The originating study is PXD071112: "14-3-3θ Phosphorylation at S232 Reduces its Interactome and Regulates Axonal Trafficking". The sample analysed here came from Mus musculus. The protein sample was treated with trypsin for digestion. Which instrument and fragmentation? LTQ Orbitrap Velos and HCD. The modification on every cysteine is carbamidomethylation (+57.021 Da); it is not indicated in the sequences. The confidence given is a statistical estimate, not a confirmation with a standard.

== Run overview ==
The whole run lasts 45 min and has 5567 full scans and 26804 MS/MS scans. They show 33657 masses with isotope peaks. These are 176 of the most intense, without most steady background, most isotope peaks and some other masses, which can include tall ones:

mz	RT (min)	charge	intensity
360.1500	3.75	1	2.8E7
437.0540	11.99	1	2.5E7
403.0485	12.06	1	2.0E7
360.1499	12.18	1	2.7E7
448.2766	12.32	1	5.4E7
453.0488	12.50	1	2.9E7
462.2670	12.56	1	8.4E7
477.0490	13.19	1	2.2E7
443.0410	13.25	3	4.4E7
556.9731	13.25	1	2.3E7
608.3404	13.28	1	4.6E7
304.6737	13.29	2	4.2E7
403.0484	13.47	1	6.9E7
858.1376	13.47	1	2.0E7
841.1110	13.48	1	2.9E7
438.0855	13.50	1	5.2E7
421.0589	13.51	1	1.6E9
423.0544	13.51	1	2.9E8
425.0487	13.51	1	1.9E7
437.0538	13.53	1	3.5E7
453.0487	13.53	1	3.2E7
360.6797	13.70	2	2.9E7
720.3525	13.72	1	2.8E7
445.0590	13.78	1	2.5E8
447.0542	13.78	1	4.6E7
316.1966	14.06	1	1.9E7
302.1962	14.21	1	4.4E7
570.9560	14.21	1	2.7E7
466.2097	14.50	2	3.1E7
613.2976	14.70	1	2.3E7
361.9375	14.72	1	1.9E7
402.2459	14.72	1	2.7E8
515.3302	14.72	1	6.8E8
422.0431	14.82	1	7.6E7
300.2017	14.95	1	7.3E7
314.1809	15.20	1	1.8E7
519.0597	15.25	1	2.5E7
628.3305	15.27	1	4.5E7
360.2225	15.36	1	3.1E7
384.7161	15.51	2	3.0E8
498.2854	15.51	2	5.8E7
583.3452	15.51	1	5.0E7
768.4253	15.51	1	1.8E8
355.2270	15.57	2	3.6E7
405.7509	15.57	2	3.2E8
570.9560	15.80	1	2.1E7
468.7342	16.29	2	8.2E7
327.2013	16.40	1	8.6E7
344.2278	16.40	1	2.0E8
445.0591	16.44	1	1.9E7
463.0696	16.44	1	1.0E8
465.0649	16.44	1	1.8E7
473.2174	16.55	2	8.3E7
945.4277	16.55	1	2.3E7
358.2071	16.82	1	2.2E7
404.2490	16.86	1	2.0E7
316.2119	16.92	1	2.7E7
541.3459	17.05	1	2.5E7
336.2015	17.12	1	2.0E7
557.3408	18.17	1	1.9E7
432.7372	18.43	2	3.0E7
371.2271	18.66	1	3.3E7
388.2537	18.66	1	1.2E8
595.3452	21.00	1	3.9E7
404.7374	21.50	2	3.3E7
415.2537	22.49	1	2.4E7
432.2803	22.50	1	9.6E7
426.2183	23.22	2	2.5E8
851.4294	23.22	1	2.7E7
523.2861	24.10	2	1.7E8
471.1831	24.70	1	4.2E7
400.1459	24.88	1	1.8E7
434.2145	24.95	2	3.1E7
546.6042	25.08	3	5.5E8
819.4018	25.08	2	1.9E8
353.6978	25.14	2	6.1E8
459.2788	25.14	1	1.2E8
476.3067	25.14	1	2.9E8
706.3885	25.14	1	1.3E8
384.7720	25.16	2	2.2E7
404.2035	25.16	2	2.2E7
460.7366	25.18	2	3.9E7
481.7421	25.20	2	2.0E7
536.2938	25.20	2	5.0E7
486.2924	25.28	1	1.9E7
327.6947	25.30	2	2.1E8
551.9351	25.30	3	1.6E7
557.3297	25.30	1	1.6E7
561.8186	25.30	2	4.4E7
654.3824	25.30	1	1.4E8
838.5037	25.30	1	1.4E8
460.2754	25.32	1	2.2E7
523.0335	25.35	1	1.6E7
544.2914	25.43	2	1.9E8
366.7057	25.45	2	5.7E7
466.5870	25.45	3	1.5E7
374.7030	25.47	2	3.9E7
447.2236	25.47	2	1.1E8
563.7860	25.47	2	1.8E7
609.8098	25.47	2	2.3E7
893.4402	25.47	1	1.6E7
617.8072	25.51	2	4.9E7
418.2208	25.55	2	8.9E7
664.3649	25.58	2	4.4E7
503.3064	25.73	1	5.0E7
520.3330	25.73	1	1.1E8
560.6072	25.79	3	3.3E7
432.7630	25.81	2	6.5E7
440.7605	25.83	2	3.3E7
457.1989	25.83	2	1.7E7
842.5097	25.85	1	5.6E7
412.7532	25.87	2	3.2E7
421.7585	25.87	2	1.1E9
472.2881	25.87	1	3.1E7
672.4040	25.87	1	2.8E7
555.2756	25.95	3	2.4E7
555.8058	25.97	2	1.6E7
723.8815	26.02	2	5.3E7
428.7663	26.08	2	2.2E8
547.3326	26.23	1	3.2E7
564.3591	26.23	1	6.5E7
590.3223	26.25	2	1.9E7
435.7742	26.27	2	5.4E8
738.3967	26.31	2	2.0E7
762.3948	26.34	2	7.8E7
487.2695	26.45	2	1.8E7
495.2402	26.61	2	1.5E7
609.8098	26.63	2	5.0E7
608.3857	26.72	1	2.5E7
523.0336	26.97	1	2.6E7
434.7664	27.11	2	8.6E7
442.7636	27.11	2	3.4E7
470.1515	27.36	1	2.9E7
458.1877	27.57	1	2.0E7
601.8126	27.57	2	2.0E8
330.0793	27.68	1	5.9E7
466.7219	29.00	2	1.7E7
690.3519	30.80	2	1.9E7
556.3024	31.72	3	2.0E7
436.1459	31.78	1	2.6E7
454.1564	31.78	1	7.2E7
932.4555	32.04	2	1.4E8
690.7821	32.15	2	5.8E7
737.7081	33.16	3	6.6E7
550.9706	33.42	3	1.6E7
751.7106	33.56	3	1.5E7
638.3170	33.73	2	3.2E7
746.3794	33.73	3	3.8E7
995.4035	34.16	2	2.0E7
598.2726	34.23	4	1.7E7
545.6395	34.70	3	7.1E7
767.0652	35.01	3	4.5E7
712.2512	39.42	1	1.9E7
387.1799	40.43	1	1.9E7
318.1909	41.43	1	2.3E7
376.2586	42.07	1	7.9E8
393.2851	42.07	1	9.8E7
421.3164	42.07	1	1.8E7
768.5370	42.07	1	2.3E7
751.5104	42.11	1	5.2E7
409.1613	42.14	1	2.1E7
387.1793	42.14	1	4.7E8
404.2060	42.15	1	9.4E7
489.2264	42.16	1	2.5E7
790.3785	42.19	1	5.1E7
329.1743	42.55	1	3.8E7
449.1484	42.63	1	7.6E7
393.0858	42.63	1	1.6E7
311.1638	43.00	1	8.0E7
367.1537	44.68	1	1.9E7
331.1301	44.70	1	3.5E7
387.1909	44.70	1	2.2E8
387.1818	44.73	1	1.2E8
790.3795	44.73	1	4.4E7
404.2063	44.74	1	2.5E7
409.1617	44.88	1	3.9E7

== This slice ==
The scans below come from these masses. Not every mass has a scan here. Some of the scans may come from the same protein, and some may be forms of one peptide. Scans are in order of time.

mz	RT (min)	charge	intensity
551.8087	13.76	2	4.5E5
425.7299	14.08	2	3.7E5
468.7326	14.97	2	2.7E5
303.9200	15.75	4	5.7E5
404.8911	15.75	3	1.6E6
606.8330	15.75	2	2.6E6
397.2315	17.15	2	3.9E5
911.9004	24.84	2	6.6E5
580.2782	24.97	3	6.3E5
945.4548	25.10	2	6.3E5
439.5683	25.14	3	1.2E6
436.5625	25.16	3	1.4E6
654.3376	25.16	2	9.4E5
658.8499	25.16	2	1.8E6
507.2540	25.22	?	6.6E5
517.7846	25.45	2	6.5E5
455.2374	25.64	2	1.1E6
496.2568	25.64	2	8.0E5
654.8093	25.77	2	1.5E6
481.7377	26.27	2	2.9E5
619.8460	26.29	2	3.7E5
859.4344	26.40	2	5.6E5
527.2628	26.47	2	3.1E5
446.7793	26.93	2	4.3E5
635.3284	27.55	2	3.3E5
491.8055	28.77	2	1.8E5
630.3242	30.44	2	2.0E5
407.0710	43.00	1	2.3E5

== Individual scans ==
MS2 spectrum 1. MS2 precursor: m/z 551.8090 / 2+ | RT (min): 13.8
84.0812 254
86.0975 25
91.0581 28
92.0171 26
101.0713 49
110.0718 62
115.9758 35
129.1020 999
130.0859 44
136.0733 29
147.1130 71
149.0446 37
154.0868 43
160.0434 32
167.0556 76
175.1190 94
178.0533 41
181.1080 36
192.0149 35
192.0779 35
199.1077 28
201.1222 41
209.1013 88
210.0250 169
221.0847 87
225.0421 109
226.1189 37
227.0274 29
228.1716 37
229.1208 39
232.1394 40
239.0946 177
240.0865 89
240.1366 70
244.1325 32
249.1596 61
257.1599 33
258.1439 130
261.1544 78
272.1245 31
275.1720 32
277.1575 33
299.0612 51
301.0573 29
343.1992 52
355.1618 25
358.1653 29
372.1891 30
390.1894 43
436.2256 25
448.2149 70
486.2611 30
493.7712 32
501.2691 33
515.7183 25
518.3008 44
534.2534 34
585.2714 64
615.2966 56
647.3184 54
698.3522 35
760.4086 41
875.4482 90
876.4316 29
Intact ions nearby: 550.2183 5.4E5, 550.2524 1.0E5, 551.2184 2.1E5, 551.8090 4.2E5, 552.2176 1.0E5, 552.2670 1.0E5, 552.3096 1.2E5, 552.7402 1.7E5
Fragment ions: y1 +K at 147.1130 | y2 +N at 261.1544 | y3 +E at 390.1894 | y4 +K at 518.3008 | y5 +E at 647.3184 | y6 +I at 760.4086 | y7 +D at 875.4482 | b2 +VK at 228.1716 | b3 +D at 343.1992 | y1-H2O at 129.1020 | y1-NH3 at 130.0859 | y2-NH3 at 244.1325 | y3-H2O at 372.1891 | y4-NH3 at 501.2691 | y8-NH3++ at 493.7712 | immonium K-NH3 at 84.0812 | immonium L/I at 86.0975
First choice: VKDIEKENK
Estimated probability: 0.99
Competing matches: none found
From: Girdin (Ccdc88a, Q5SNZ0)

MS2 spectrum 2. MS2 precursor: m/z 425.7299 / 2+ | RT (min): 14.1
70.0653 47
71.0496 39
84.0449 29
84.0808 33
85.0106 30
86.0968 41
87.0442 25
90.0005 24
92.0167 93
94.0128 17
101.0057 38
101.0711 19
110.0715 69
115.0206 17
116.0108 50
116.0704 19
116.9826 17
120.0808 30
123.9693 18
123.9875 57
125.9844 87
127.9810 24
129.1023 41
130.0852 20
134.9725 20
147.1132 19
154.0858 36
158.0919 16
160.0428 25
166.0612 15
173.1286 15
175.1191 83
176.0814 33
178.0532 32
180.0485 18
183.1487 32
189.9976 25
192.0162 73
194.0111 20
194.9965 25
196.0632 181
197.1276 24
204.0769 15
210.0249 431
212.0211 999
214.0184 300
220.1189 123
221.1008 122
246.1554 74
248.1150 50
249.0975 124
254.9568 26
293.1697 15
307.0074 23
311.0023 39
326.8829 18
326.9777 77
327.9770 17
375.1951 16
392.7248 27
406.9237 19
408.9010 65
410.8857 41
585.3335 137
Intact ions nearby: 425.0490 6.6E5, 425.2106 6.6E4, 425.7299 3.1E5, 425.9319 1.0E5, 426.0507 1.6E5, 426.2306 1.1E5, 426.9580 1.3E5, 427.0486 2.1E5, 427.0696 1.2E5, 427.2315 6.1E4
Fragment ions: y1 +R at 175.1191 | y2 +A at 246.1554 | y3 +E at 375.1951 | y5 +PI at 585.3335 | y5++ at 293.1697 | y1-NH3 at 158.0919 | b2-H2O at 248.1150 | b2-NH3 at 249.0975 | a1 at 101.0711 | immonium P at 70.0653 | immonium E-H2O at 84.0449 | immonium L/I at 86.0968 | immonium H at 110.0715
First choice: QHPIEAR
Estimated probability: 0.99
Competing matches: none found
From: HECT domain E3 ubiquitin protein ligase 4 (Hectd4, E9Q2E4)

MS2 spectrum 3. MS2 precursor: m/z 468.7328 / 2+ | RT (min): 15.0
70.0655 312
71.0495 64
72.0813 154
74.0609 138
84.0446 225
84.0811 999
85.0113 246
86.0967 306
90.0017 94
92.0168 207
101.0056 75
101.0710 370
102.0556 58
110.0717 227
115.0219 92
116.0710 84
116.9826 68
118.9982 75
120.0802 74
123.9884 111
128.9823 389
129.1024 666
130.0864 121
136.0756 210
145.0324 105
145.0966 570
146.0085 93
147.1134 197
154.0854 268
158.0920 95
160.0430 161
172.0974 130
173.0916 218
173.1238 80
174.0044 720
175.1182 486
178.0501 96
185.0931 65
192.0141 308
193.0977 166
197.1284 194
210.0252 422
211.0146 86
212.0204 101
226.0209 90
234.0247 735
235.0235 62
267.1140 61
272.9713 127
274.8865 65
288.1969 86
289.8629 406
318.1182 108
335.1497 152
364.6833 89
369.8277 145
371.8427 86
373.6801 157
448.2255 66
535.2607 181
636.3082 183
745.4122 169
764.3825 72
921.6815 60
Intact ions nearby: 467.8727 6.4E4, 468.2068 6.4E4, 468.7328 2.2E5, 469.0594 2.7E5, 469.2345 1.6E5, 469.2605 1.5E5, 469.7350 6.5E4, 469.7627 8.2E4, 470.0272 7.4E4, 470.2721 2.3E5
Fragment ions: y1 +R at 175.1182 | y2 +C at 335.1497 | y3 +I at 448.2255 | y4 +S at 535.2607 | y5 +T at 636.3082 | y6 +Q at 764.3825 | b2 +TA at 173.0916 | y1-NH3 at 158.0920 | y2-NH3 at 318.1182 | y6-H2O++ at 373.6801 | a1 at 74.0609 | a2 at 145.0966 | immonium Q-NH3 at 84.0446 | immonium L/I at 86.0967 | immonium Q at 101.0710
First choice: TAQTSICR
Estimated probability: 0.99
Competing matches: none found
From: HECT domain E3 ubiquitin protein ligase 4 (Hectd4, E9Q2E4)

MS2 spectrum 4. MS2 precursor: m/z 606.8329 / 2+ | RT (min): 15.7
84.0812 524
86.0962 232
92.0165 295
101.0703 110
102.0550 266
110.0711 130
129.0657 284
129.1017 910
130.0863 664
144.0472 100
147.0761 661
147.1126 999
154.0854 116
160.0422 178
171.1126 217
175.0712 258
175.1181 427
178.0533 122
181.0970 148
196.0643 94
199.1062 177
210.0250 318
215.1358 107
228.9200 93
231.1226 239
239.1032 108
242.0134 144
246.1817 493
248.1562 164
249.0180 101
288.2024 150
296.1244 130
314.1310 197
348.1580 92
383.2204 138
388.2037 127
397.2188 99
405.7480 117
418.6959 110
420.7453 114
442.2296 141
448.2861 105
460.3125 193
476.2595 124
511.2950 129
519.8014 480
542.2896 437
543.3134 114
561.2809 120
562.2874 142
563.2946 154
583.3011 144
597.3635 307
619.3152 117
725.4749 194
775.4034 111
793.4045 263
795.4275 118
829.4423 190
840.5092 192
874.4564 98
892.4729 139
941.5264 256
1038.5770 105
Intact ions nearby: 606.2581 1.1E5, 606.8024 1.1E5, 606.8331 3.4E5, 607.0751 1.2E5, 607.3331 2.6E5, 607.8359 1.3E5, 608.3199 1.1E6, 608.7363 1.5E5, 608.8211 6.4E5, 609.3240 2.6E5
Fragment ions: y1 +K at 147.1126 | y2 +V at 246.1817 | y4 +TL at 460.3125 | y5 +H at 597.3635 | y6 +K at 725.4749 | y7 +D at 840.5092 | y7++ at 420.7453 | y8 +T at 941.5264 | y9 +P at 1038.5770 | y9++ at 519.8014 | y10++ +S at 563.2946 | b2 +SS at 175.0712 | y1-H2O at 129.1017 | y1-NH3 at 130.0863 | y9-NH3++ at 511.2950 | b8-H2O++ at 418.6959 | a2 at 147.0761 | internal-PTD-H2O at 296.1244 | internal-PTD at 314.1310 | internal-PTDK at 442.2296 | immonium K-NH3 at 84.0812 | immonium L/I at 86.0962 | immonium H at 110.0711
First choice: SSPTDKHTLVK
Estimated probability: 0.99
Competing matches: none found
From: Plasma membrane calcium-transporting ATPase 1 (Atp2b1, G5E829) (or a close relative)

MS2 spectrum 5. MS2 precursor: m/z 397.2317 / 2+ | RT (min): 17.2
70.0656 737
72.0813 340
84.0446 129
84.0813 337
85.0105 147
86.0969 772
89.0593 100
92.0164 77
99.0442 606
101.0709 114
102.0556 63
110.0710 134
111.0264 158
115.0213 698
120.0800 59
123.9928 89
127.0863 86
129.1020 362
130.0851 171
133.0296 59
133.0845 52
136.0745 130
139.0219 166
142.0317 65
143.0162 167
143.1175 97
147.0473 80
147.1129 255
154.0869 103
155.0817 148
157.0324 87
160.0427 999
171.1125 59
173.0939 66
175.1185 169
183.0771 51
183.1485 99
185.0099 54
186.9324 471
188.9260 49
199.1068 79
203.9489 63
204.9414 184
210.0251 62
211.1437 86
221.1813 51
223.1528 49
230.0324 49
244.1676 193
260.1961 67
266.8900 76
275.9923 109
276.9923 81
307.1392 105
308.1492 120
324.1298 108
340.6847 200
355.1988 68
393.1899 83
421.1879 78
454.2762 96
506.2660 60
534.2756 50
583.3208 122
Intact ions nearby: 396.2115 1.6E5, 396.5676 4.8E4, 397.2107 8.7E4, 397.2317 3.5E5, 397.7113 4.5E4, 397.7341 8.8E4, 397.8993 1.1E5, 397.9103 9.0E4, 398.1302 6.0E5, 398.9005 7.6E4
Fragment ions: y1 +K at 147.1129 | y2 +L at 260.1961 | y4 +GH at 454.2762 | y5 +E at 583.3208 | y6++ +P at 340.6847 | b2 +LP at 211.1437 | b5 +EGH at 534.2756 | y1-H2O at 129.1020 | y1-NH3 at 130.0851 | a2 at 183.1485 | a5 at 506.2660 | internal-EGH at 324.1298 | internal-PEGH at 421.1879 | immonium P at 70.0656 | immonium E-H2O at 84.0446 | immonium K-NH3 at 84.0813 | immonium L/I at 86.0969 | immonium E at 102.0556 | immonium H at 110.0710
First choice: LPEGHLK
Estimated probability: 0.99
Competing matches: none found
From: Heat shock 70 kDa protein 12A (Hspa12a, Q8K0U4)

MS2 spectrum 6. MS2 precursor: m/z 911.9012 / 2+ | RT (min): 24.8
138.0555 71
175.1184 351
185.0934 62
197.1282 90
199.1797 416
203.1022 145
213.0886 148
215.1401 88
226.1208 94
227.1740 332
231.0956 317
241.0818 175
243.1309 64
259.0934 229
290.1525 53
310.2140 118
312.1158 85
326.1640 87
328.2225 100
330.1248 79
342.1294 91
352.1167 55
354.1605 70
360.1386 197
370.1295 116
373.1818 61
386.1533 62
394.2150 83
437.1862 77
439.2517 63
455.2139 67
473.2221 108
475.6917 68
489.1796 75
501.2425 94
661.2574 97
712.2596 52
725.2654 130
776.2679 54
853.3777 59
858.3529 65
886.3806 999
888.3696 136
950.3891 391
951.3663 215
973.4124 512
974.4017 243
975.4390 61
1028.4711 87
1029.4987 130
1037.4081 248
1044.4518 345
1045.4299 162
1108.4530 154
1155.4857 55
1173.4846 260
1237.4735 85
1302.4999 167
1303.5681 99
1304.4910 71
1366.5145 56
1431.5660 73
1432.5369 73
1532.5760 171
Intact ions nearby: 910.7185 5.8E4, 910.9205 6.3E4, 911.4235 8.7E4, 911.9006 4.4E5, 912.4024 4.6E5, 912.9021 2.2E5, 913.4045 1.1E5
Fragment ions: y1 +R at 175.1184 | y2 +D at 290.1525 | y3 +M(ox) at 437.1862 | y5 +CQ at 725.2654 | y7 +PQ at 950.3891 | y7++ at 475.6917 | y8 +S at 1037.4081 | y9 +A at 1108.4530 | y10 +E at 1237.4735 | y11 +E at 1366.5145 | b2 +IL at 227.1740 | b3 +T at 328.2225 | y3-CH4SO at 373.1818 | y4-CH4SO at 501.2425 | y7-CH4SO at 886.3806 | y8-CH4SO at 973.4124 | y9-CH4SO at 1044.4518 | y10-CH4SO at 1173.4846 | y12-CH4SO at 1431.5660 | b3-H2O at 310.2140 | b4-H2O at 439.2517 | a2 at 199.1797 | internal-EEA-H2O at 312.1158 | internal-EEA at 330.1248 | internal-TEE-H2O at 342.1294 | internal-TEE at 360.1386 | internal-PQC at 386.1533 | internal-LTEE at 473.2221 | internal-TEEE at 489.1796 | internal-PQCQM(ox)D at 776.2679 | y8-CH4SO isotope at 974.4017
First choice: ILTEEEASPQCQM(ox)DR
Estimated probability: 0.99
Competing matches: none found
From: NCK-interacting protein with SH3 domain (Nckipsd, Q9ESJ4)

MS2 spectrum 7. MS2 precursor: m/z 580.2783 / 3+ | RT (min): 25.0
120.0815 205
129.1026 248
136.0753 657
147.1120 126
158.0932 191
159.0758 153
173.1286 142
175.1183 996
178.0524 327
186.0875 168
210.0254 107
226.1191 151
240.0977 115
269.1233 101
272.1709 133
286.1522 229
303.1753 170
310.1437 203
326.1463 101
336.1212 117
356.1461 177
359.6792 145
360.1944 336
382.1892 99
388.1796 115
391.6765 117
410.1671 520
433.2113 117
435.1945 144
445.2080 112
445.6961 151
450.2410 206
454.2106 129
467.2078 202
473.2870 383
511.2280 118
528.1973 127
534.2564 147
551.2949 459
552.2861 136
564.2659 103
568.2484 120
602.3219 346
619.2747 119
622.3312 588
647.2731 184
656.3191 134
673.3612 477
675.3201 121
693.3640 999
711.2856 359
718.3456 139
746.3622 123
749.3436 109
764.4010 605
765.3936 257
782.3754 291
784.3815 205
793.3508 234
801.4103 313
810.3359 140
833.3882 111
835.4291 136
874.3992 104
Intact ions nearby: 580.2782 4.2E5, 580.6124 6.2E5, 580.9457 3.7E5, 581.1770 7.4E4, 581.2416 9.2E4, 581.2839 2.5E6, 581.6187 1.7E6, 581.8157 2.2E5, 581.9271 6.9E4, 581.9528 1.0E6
Fragment ions: y1 +R at 175.1183 | y2 +Q at 303.1753 | y3 +G at 360.1944 | y4 +L at 473.2870 | y5 +E at 602.3219 | y6 +A at 673.3612 | y7 +Q at 801.4103 | b3 +YDR at 435.1945 | b5 +EM(ox) at 711.2856 | b5++ at 356.1461 | b6 +V at 810.3359 | y1-NH3 at 158.0932 | y2-NH3 at 286.1522 | y6-NH3 at 656.3191 | y7-NH3 at 784.3815 | b5-CH4SO at 647.2731 | b7-CH4SO at 874.3992 | immonium Y at 136.0753
First choice: YDREM(ox)VQQAELGQR
Estimated probability: 0.99
Competing matches: none found
From: Potassium/sodium hyperpolarization-activated cyclic nucleotide-gated channel 2 (Hcn2, O88703)

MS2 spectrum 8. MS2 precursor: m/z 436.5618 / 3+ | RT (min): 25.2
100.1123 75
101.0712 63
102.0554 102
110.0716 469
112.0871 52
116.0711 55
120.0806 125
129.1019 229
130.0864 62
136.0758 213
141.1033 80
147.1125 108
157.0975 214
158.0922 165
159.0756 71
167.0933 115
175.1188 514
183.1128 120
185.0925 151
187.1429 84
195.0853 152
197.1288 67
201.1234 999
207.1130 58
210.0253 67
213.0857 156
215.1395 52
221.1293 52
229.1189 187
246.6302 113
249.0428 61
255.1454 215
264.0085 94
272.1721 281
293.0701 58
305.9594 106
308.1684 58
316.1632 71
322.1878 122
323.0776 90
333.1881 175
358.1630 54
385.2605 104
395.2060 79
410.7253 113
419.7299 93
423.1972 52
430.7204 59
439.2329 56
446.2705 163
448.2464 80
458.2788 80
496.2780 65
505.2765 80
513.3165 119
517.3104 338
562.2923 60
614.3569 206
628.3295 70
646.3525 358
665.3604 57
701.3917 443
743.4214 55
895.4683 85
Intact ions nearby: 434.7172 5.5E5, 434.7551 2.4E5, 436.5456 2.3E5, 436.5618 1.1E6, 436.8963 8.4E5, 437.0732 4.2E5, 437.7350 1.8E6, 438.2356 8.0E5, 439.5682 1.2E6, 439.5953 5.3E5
Fragment ions: y1 +R at 175.1188 | y2 +P at 272.1721 | y3 +I at 385.2605 | y4 +Q at 513.3165 | y5 +T at 614.3569 | y6 +S at 701.3917 | y7++ +H at 419.7299 | y8 +G at 895.4683 | y8++ at 448.2464 | y10++ +DL at 562.2923 | b2 +SP at 185.0925 | y1-NH3 at 158.0922 | y2-NH3 at 255.1454 | y4-NH3 at 496.2780 | y7-H2O++ at 410.7253 | y8-H2O++ at 439.2329 | a2 at 157.0975 | internal-LGH at 308.1684 | internal-LGHS at 395.2060 | internal-DLGH at 423.1972 | immonium Q at 101.0712 | immonium H at 110.0716 | immonium R-NH3 at 112.0871
First choice: SPDLGHSTQIPR
Estimated probability: 0.99
Competing matches: none found
From: Phosphofurin acidic cluster sorting protein 1 (Pacs1, Q8K212)

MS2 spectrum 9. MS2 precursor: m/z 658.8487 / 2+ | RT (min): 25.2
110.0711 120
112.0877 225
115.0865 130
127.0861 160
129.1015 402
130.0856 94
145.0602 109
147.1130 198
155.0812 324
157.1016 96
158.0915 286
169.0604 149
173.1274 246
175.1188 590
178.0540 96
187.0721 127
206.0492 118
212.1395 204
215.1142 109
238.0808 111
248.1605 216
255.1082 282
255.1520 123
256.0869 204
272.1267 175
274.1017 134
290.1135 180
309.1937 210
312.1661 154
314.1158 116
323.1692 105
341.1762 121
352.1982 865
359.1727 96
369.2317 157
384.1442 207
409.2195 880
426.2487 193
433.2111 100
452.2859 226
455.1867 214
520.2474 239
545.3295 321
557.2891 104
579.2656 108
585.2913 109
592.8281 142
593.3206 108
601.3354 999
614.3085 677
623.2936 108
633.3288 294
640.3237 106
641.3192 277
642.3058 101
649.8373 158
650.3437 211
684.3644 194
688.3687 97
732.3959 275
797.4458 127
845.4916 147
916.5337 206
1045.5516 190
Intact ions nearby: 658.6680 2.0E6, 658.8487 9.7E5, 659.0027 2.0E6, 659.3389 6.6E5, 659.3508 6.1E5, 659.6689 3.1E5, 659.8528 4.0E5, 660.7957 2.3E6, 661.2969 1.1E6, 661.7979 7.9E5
Fragment ions: y1 +R at 175.1188 | y5 at 433.2111 | y6 +S at 520.2474 | y7 +I at 633.3288 | y8 +V at 732.3959 | y9 +L at 845.4916 | y10 +A at 916.5337 | y11 +E at 1045.5516 | y12++ +R at 601.3354 | b2 +DR at 272.1267 | b5 +EAL at 585.2913 | b6 +V at 684.3644 | b7 +I at 797.4458 | y1-NH3 at 158.0915 | y2-NH3 at 215.1142 | y4-NH3 at 359.1727 | y12-NH3++ at 592.8281 | b2-NH3 at 255.1082 | b3-NH3 at 384.1442 | b4-NH3 at 455.1867 | precursor-H2O++ at 649.8373 | precursor-NH3++ at 650.3437 | immonium R-NH3 at 112.0877 | y12-NH3++ isotope at 593.3206
First choice: DREALVISGSGGR
Estimated probability: 0.99
Competing matches: none found
From: NCK-interacting protein with SH3 domain (Nckipsd, Q9ESJ4)

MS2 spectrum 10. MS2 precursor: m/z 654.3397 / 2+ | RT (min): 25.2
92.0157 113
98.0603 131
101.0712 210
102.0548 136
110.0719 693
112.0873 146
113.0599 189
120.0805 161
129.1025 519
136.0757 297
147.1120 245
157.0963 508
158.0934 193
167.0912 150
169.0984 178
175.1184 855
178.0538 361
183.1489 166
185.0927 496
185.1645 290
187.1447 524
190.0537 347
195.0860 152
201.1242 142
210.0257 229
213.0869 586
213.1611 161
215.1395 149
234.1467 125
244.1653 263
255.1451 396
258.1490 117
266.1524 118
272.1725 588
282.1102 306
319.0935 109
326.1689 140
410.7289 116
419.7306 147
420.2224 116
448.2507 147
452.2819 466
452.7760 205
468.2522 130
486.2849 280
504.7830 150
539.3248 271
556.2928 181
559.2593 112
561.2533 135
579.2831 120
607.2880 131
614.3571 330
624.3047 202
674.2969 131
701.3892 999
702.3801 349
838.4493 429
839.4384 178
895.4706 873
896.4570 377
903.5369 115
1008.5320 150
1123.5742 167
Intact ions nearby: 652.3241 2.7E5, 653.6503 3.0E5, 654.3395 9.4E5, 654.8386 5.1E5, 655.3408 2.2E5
The same neutral mass as scan 8, in a different charge state and at about the same time. The peaks in common include scan 8's b2, y1, y2, y5, y6, y7++, y8 and y8++.
Fragment ions: y1 +R at 175.1184 | y2 +P at 272.1725 | y5 +TQI at 614.3571 | y6 +S at 701.3892 | y7 +H at 838.4493 | y7++ at 419.7306 | y8 +G at 895.4706 | y8++ at 448.2507 | y9 +L at 1008.5320 | y9++ at 504.7830 | y10 +D at 1123.5742 | b2 +SP at 185.0927 | b6 at 607.2880 | y1-NH3 at 158.0934 | y2-NH3 at 255.1451 | y7-H2O++ at 410.7289 | b3-H2O at 282.1102 | a2 at 157.0963 | a6 at 579.2831 | internal-GH-CO at 167.0912 | internal-GH at 195.0860 | internal-PD at 213.0869 | internal-PDL at 326.1689 | immonium Q at 101.0712 | immonium H at 110.0719 | immonium R-NH3 at 112.0873 | y7 isotope at 839.4384
First choice: SPDLGHSTQIPR
Estimated probability: 0.99
Competing matches: none found
From: Phosphofurin acidic cluster sorting protein 1 (Pacs1, Q8K212)

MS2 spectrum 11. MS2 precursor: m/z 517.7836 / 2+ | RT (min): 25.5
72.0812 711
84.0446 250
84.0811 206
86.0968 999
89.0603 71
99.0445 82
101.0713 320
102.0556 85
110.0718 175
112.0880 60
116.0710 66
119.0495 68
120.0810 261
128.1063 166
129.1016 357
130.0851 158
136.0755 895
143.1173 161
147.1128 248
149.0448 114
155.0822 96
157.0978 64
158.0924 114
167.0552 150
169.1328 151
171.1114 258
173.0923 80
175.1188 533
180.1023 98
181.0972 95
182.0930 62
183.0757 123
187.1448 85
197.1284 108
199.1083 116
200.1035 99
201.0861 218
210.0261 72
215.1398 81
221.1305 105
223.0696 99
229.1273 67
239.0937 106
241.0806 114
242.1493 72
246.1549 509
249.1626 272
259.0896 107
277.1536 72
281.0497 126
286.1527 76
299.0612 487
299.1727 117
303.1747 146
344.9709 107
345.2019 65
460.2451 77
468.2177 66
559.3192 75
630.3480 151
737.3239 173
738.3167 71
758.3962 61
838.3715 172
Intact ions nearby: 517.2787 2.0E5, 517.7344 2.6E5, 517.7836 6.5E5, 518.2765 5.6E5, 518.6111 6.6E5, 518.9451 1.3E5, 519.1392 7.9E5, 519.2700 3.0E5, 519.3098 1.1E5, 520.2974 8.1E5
Fragment ions: y1 +R at 175.1188 | y2 +A at 246.1549 | y4 +VD at 460.2451 | y5 +V at 559.3192 | y6 +A at 630.3480 | y7 +Q at 758.3962 | b2 +LY at 277.1536 | y1-NH3 at 158.0924 | y2-NH3 at 229.1273 | a2 at 249.1626 | internal-QAV at 299.1727 | immonium V at 72.0812 | immonium Q-NH3 at 84.0446 | immonium L/I at 86.0968 | immonium Q at 101.0713 | immonium R-NH3 at 112.0880 | immonium Y at 136.0755
First choice: LYQAVVDAR
Estimated probability: 0.99
Competing matches: none found
From: DmX-like protein 2 (Dmxl2, Q8BPN8)

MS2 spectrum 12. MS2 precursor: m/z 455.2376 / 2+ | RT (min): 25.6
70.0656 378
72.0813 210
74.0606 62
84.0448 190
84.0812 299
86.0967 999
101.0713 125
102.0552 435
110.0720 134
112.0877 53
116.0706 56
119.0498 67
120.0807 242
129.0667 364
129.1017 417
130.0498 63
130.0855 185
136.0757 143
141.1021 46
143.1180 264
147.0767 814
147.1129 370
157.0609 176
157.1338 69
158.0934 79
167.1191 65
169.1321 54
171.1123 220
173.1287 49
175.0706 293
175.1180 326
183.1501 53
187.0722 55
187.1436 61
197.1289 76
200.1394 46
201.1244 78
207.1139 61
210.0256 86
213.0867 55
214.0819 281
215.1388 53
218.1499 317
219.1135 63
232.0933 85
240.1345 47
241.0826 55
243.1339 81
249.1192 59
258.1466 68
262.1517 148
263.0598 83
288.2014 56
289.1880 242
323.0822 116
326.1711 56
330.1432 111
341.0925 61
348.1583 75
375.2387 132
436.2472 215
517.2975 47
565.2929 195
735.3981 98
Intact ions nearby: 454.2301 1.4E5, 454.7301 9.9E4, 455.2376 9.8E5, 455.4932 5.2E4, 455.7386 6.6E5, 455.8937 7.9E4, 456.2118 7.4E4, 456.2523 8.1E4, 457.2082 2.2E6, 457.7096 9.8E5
Fragment ions: y1 +K at 147.1129 | y2 +A at 218.1499 | y3 +A at 289.1880 | y4 +F at 436.2472 | y5 +E at 565.2929 | y7 +GL at 735.3981 | b2 +SS at 175.0706 | b3 +G at 232.0933 | y1-H2O at 129.1017 | y1-NH3 at 130.0855 | y2-H2O at 200.1394 | y2-NH3 at 201.1244 | b2-H2O at 157.0609 | b3-H2O at 214.0819 | a2 at 147.0767 | internal-GL-CO at 143.1180 | internal-GL at 171.1123 | internal-LE-CO at 215.1388 | internal-FA at 219.1135 | internal-SGL-H2O at 240.1345 | internal-LE at 243.1339 | internal-SGL at 258.1466 | internal-EFA-H2O at 330.1432 | internal-EFA at 348.1583 | immonium E-H2O at 84.0448 | immonium K-NH3 at 84.0812 | immonium L/I at 86.0967 | immonium E at 102.0552 | immonium F at 120.0807
First choice: SSGLEFAAK
Estimated probability: 0.99
Competing matches: none found
From: Striated muscle-specific serine/threonine-protein kinase (Speg, Q62407)

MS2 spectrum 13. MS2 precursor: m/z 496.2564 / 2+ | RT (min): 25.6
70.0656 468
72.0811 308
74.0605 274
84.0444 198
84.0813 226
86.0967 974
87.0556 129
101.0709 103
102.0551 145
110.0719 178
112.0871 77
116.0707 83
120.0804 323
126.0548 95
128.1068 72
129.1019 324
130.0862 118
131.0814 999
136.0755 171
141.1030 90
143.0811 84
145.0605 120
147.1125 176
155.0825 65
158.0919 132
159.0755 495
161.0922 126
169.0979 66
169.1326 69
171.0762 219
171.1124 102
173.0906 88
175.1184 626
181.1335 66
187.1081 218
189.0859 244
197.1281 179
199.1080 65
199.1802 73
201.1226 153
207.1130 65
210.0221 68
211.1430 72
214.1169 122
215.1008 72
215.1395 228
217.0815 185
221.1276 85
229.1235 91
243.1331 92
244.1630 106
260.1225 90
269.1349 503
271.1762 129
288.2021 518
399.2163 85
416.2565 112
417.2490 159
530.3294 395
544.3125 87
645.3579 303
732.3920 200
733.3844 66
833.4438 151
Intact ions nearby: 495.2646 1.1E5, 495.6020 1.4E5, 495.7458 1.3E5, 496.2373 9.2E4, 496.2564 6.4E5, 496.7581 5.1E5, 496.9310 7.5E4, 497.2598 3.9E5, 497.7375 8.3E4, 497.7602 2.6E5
Fragment ions: y1 +R at 175.1184 | y2 +L at 288.2021 | y3 +E at 417.2490 | y4 +L at 530.3294 | y5 +D at 645.3579 | y6 +S at 732.3920 | y7 +T at 833.4438 | b2 +SA at 159.0755 | b3 +T at 260.1225 | y1-NH3 at 158.0919 | y2-NH3 at 271.1762 | a2 at 131.0814 | internal-AT-H2O at 155.0825 | internal-TS-CO at 161.0922 | internal-TS-H2O at 171.0762 | internal-AT at 173.0906 | internal-TS at 189.0859 | internal-LE-CO at 215.1395 | internal-LE at 243.1331 | immonium T at 74.0605 | immonium E-H2O at 84.0444 | immonium L/I at 86.0967 | immonium E at 102.0551 | immonium R-NH3 at 112.0871 | y6 isotope at 733.3844
First choice: SATSDLELR
Estimated probability: 0.99
Competing matches: none found
From: Striated muscle-specific serine/threonine-protein kinase (Speg, Q62407)

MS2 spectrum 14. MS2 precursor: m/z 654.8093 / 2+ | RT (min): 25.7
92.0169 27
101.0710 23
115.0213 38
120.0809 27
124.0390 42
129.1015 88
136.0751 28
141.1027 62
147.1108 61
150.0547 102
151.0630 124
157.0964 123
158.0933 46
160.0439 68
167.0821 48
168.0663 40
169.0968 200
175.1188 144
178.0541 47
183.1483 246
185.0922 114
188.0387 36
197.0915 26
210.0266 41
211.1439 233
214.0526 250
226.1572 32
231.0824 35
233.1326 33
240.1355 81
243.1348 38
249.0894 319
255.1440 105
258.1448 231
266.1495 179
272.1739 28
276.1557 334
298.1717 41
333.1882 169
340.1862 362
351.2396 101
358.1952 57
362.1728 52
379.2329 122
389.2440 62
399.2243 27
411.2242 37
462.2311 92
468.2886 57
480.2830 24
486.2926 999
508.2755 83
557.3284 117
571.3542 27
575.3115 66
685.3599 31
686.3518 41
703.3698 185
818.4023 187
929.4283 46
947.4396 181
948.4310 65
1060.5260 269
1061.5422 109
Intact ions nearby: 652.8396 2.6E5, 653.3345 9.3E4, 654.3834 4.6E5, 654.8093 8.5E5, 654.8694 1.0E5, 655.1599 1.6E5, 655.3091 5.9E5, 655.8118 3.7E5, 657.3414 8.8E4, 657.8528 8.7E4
Fragment ions: y1 +R at 175.1188 | y3 +GT at 333.1882 | y4 +E at 462.2311 | y5 +L at 575.3115 | y6 +Q at 703.3698 | y7 +D at 818.4023 | y8 +E at 947.4396 | y9 +L at 1060.5260 | b2 +TM(ox) at 249.0894 | b3 +L at 362.1728 | y1-NH3 at 158.0933 | y6-H2O at 685.3599 | y6-NH3 at 686.3518 | y8-H2O at 929.4283 | b2-CH4SO at 185.0922 | b2-H2O at 231.0824 | b3-CH4SO at 298.1717 | immonium Q at 101.0710 | y8 isotope at 948.4310 | y9 isotope at 1061.5422
First choice: TM(ox)LEDQLEGTR
Estimated probability: 0.99
Competing matches: none found
From: Girdin (Ccdc88a, Q5SNZ0)

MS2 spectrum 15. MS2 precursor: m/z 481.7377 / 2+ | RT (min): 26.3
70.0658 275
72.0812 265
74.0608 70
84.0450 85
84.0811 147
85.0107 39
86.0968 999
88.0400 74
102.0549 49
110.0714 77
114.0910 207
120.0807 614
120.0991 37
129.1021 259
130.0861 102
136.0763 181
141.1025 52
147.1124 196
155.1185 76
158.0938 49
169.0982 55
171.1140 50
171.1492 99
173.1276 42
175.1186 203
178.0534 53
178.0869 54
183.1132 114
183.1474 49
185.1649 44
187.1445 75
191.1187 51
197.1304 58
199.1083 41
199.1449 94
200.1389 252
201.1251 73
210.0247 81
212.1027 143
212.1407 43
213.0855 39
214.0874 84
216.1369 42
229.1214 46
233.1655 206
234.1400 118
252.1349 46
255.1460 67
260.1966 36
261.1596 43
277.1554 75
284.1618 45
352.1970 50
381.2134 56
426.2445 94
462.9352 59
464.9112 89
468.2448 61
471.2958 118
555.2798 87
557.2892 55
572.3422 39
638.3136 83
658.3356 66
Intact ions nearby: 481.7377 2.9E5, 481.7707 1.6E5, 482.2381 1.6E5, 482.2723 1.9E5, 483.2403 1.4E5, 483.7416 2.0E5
Fragment ions: y1 +K at 147.1124 | y3 +FS at 381.2134 | y4 +S at 468.2448 | y5 +S at 555.2798 | b2 +LF at 261.1596 | y1-H2O at 129.1021 | y1-NH3 at 130.0861 | y2-H2O at 216.1369 | y6-CH4SO at 638.3136 | a2 at 233.1655 | immonium K-NH3 at 84.0811 | immonium L/I at 86.0968 | immonium F at 120.0807
First choice: LFM(ox)SSFSK
Estimated probability: 0.99
Competing matches: none found
From: Isoform 2 of 1-phosphatidylinositol 4,5-bisphosphate phosphodiesterase eta-2 (Plch2, A2AP18-2) (or a close relative)

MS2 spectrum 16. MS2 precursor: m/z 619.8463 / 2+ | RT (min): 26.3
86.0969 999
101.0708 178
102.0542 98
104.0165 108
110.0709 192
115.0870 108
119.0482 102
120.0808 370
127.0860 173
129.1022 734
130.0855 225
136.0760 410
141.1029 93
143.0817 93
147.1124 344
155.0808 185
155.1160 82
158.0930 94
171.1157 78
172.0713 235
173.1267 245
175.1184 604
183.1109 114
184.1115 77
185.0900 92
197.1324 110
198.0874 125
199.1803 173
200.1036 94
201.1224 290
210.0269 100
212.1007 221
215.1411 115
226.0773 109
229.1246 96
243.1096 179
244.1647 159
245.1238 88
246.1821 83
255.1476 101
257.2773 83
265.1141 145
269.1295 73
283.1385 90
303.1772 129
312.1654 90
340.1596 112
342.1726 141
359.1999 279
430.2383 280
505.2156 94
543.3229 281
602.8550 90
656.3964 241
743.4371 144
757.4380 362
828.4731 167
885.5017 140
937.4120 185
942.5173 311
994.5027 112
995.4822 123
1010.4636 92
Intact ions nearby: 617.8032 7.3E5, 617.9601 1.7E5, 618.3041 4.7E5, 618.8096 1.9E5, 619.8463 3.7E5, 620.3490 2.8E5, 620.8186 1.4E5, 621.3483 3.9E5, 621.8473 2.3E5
Fragment ions: y1 +R at 175.1184 | y3 +PS at 359.1999 | y4 +A at 430.2383 | y5 +L at 543.3229 | y6 +L at 656.3964 | y7 +T at 757.4380 | y8 +A at 828.4731 | y9 +G at 885.5017 | y10 +G at 942.5173 | b2 +AA at 143.0817 | b3 +G at 200.1036 | y1-NH3 at 158.0930 | y2-NH3 at 245.1238 | y3-NH3 at 342.1726 | a2 at 115.0870 | internal-GPG at 212.1007 | internal-AGPG at 283.1385 | immonium L/I at 86.0969
First choice: AAGPGGATLLAPSR
Estimated probability: 0.99
Competing matches: none found
From: Apical junction component 1 homolog (Ajm1, A2AJA9)

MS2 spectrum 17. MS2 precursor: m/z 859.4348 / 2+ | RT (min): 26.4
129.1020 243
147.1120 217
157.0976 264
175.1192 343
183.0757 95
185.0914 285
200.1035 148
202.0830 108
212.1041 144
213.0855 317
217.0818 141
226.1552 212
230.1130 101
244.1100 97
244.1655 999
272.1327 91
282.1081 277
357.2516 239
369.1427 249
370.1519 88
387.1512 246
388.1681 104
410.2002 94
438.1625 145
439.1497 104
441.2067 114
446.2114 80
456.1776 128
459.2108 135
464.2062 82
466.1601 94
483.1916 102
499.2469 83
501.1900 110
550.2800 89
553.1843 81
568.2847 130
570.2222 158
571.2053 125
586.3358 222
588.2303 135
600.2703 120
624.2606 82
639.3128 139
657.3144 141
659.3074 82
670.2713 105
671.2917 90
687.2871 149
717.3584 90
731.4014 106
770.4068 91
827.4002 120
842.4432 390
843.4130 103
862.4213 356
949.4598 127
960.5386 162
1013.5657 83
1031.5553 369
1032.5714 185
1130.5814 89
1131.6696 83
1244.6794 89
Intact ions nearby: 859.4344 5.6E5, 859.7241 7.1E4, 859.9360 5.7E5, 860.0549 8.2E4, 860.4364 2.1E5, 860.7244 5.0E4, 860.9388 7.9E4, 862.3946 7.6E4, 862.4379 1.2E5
Fragment ions: y1 +K at 147.1120 | y2 +P at 244.1655 | y3 +L at 357.2516 | y6 +GTA at 586.3358 | y10 at 960.5386 | y11 +A at 1031.5553 | y13 +NV at 1244.6794 | b2 +SP at 185.0914 | b4 +DS at 387.1512 | b6 +SN at 588.2303 | b7 +V at 687.2871 | y1-H2O at 129.1020 | y2-H2O at 226.1552 | y11-H2O at 1013.5657 | b3-H2O at 282.1081 | b4-H2O at 369.1427 | b5-H2O at 456.1776 | b6-H2O at 570.2222 | b6-NH3 at 571.2053 | b7-NH3 at 670.2713 | a2 at 157.0976 | a3 at 272.1327 | internal-SN at 202.0830 | internal-GTA-H2O at 212.1041 | internal-PD at 213.0855 | internal-GTA at 230.1130 | internal-PDSSN at 501.1900 | b4-H2O isotope at 370.1519 | y11 isotope at 1032.5714
First choice: SPDSSNVASSTVGTALPK
Estimated probability: 0.99
Competing matches: none found
From: HECT domain E3 ubiquitin protein ligase 4 (Hectd4, E9Q2E4)

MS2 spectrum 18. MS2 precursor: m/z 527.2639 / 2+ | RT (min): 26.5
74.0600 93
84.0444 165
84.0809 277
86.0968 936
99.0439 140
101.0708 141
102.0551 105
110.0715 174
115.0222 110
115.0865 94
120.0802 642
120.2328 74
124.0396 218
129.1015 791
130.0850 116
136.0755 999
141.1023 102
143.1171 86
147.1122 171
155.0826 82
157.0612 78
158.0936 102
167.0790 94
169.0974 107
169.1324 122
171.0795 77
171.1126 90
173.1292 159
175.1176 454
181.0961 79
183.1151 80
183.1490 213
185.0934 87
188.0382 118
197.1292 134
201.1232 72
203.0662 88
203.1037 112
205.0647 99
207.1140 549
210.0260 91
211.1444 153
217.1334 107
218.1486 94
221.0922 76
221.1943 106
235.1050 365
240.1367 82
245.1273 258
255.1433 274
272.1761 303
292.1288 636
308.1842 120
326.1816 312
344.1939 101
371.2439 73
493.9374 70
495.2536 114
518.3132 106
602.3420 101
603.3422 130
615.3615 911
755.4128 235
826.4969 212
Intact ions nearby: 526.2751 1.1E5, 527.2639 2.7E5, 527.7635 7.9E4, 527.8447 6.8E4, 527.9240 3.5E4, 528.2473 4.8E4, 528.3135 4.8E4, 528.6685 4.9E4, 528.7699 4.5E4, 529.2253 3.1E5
Fragment ions: y1 +R at 175.1176 | y2 +P at 272.1761 | y3 +V at 371.2439 | y4 +F at 518.3132 | y5 +P at 615.3615 | y5++ at 308.1842 | b2 +AY at 235.1050 | b3 +G at 292.1288 | y1-NH3 at 158.0936 | y2-NH3 at 255.1433 | y7-CH4SO at 755.4128 | a2 at 207.1140 | internal-VP-CO at 169.1324 | internal-VP at 197.1292 | internal-GM(ox) at 205.0647 | internal-PF-CO at 217.1334 | internal-YG at 221.0922 | internal-PF at 245.1273 | internal-PFV at 344.1939 | immonium F at 120.0802 | immonium Y at 136.0755
First choice: AYGM(ox)PFVPR
Estimated probability: 0.99
Competing matches: none found
From: Apical junction component 1 homolog (Ajm1, A2AJA9)

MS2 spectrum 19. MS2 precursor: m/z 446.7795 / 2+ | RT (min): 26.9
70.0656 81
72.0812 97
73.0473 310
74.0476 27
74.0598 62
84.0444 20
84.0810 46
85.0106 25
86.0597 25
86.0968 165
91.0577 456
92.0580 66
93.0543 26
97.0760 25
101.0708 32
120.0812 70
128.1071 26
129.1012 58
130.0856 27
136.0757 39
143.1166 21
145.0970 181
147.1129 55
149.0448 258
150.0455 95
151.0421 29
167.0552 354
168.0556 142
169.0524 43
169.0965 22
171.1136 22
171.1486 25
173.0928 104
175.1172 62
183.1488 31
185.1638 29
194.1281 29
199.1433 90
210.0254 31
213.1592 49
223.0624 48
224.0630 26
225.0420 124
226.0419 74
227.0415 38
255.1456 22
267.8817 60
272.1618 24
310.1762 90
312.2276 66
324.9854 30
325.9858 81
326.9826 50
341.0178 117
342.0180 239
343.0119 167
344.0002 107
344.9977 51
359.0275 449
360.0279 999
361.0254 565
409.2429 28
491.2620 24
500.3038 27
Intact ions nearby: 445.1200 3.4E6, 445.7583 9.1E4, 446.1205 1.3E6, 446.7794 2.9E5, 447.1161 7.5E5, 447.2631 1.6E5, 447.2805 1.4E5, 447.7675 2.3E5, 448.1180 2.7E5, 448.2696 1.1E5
Fragment ions: y1 +K at 147.1129 | y2 +Y at 310.1762 | y3 +V at 409.2429 | b2 +TA at 173.0928 | b3 +V at 272.1618 | y1-H2O at 129.1012 | y1-NH3 at 130.0856 | a1 at 74.0598 | a2 at 145.0970 | immonium V at 72.0812 | immonium K-NH3 at 84.0810 | immonium L/I at 86.0968 | immonium Y at 136.0757
First choice: TAVVLVYK
Estimated probability: 0.90
Competing matches: none found
From: Rho guanine nucleotide exchange factor TIAM1 (Tiam1, Q60610)

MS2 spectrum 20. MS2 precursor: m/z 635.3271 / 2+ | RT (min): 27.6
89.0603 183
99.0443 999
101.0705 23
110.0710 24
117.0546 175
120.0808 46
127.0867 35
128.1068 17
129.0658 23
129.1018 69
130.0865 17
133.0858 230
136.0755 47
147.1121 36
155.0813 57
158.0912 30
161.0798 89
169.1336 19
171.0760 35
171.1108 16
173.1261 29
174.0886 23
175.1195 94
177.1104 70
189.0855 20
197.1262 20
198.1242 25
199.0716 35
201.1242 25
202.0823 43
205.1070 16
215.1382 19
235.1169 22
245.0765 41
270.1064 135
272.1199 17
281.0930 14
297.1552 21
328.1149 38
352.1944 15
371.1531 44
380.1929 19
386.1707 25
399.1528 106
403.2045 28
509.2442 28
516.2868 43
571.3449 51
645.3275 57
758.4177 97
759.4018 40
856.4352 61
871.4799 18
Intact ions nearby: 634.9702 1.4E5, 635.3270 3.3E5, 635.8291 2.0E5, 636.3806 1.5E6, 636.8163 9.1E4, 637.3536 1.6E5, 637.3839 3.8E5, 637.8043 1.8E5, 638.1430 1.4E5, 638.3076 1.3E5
Fragment ions: y1 +R at 175.1195 | y3 +NN at 403.2045 | y4 +I at 516.2868 | y5 +E at 645.3275 | y6 +L at 758.4177 | y7 +I at 871.4799 | b2 +(+26)-AG at 155.0813 | b3 +D at 270.1064 | b4 +E at 399.1528 | y1-NH3 at 158.0912 | y3-NH3 at 386.1707 | a2 at 127.0867 | a4 at 371.1531
First choice: (+26)-AGDEILEINNR
Estimated probability: 0.85
Competing matches: none found
From: Rho guanine nucleotide exchange factor TIAM1 (Tiam1, Q60610)

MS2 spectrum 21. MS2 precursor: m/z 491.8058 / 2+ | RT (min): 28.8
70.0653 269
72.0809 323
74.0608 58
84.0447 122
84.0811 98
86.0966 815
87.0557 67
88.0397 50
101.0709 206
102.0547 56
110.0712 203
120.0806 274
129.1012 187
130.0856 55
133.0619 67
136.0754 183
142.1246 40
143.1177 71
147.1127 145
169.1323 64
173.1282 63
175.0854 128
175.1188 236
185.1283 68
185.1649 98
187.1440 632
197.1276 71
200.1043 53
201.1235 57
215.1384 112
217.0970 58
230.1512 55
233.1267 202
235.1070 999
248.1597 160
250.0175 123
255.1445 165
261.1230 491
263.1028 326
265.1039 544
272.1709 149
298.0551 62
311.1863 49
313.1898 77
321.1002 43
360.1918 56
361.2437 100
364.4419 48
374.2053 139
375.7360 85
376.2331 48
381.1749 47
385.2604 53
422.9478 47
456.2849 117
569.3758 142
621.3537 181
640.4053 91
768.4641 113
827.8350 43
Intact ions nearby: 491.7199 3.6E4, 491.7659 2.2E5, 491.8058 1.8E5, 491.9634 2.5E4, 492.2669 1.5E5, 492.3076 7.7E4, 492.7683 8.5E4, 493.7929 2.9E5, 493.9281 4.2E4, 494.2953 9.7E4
Fragment ions: y1 +R at 175.1188 | y2 +P at 272.1709 | y3 +L at 385.2604 | y4 +A at 456.2849 | y5 +L at 569.3758 | y6 +A at 640.4053 | y7 +Q at 768.4641 | b2 +TI at 215.1384 | y2-NH3 at 255.1445 | y7-NH3++ at 376.2331 | b2-H2O at 197.1276 | a1 at 74.0608 | a2 at 187.1440 | internal-IQA at 313.1898 | immonium P at 70.0653 | immonium Q-NH3 at 84.0447 | immonium L/I at 86.0966 | immonium Q at 101.0709
First choice: TIQALALPR
Estimated probability: 0.99
Competing matches: none found
From: Phosphatidylinositol polyphosphate 5-phosphatase type IV (Inpp5e, Q9JII1)

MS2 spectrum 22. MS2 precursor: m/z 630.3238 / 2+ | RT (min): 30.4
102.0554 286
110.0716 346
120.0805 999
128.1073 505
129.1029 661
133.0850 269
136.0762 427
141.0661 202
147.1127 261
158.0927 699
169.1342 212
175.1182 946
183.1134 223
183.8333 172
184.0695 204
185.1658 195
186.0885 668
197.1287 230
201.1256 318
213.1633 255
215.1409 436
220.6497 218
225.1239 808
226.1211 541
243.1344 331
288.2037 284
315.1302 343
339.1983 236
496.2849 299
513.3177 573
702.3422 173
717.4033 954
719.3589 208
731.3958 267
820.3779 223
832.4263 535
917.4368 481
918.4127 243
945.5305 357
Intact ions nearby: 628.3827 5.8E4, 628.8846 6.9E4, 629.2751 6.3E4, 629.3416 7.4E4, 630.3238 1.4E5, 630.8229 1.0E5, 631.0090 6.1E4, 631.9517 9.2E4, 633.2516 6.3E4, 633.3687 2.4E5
Fragment ions: y1 +R at 175.1182 | y2 +L at 288.2037 | y4 +PQ at 513.3177 | y6 +GF at 717.4033 | y7 +D at 832.4263 | y8 +L at 945.5305 | b2 +NA at 186.0885 | b3 +E at 315.1302 | y4-NH3 at 496.2849 | a2 at 158.0927 | internal-EL-CO at 215.1409 | internal-EL-H2O at 225.1239 | internal-PQ at 226.1211 | internal-EL at 243.1344 | internal-PQL at 339.1983 | immonium E at 102.0554 | immonium F at 120.0805
First choice: NAELDGFPQLR
Estimated probability: 0.99
Competing matches: none found
From: Kinase suppressor of Ras 2 (Ksr2, Q3UVC0)

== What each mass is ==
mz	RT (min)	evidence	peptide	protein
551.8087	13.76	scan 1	VKDIEKENK	Ccdc88a
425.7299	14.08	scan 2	QHPIEAR	Hectd4
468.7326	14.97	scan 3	TAQTSICR	Hectd4
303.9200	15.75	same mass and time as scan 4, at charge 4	SSPTDKHTLVK	Atp2b1 (or a close relative)
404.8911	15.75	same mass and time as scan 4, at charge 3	SSPTDKHTLVK	Atp2b1 (or a close relative)
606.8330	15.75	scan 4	SSPTDKHTLVK	Atp2b1 (or a close relative)
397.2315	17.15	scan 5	LPEGHLK	Hspa12a
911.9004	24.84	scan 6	ILTEEEASPQCQM(ox)DR	Nckipsd
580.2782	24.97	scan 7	YDREM(ox)VQQAELGQR	Hcn2
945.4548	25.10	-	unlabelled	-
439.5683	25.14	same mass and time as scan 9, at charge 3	DREALVISGSGGR	Nckipsd
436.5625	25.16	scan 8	SPDLGHSTQIPR	Pacs1
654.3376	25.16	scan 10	SPDLGHSTQIPR	Pacs1
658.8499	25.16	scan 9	DREALVISGSGGR	Nckipsd
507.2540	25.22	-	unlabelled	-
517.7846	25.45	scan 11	LYQAVVDAR	Dmxl2
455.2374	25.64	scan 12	SSGLEFAAK	Speg
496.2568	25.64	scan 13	SATSDLELR	Speg
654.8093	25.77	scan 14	TM(ox)LEDQLEGTR	Ccdc88a
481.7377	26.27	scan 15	LFM(ox)SSFSK	Plch2 (or a close relative)
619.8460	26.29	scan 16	AAGPGGATLLAPSR	Ajm1
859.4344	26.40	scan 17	SPDSSNVASSTVGTALPK	Hectd4
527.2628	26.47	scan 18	AYGM(ox)PFVPR	Ajm1
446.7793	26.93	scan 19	TAVVLVYK	Tiam1
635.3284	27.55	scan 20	(+26)-AGDEILEINNR	Tiam1
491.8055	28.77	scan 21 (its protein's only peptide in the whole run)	TIQALALPR	Inpp5e (rests on one peptide)
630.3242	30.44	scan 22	NAELDGFPQLR	Ksr2
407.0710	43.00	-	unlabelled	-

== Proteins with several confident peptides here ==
- Scans 1 and 14: 2 peptides of Girdin (Ccdc88a, Q5SNZ0). These scans cover residues 361-371 and 582-590 of its 1873 residues.
- Scans 2, 3 and 17: 3 peptides of HECT domain E3 ubiquitin protein ligase 4 (Hectd4, E9Q2E4). These scans cover residues 693-699, 2053-2060 and 2765-2782 of its 4418 residues.
- Scans 6 and 9: 2 peptides of NCK-interacting protein with SH3 domain (Nckipsd, Q9ESJ4). These scans cover residues 183-195 and 682-696 of its 714 residues.
- Scans 12 and 13: 2 peptides of Striated muscle-specific serine/threonine-protein kinase (Speg, Q62407). These scans cover residues 490-498 and 1627-1635 of its 3262 residues.
- Scans 16 and 18: 2 peptides of Apical junction component 1 homolog (Ajm1, A2AJA9). These scans cover residues 351-359 and 617-630 of its 974 residues.
- Scans 19 and 20: 2 peptides of Rho guanine nucleotide exchange factor TIAM1 (Tiam1, Q60610). These scans cover residues 891-901 and 1298-1305 of its 1591 residues.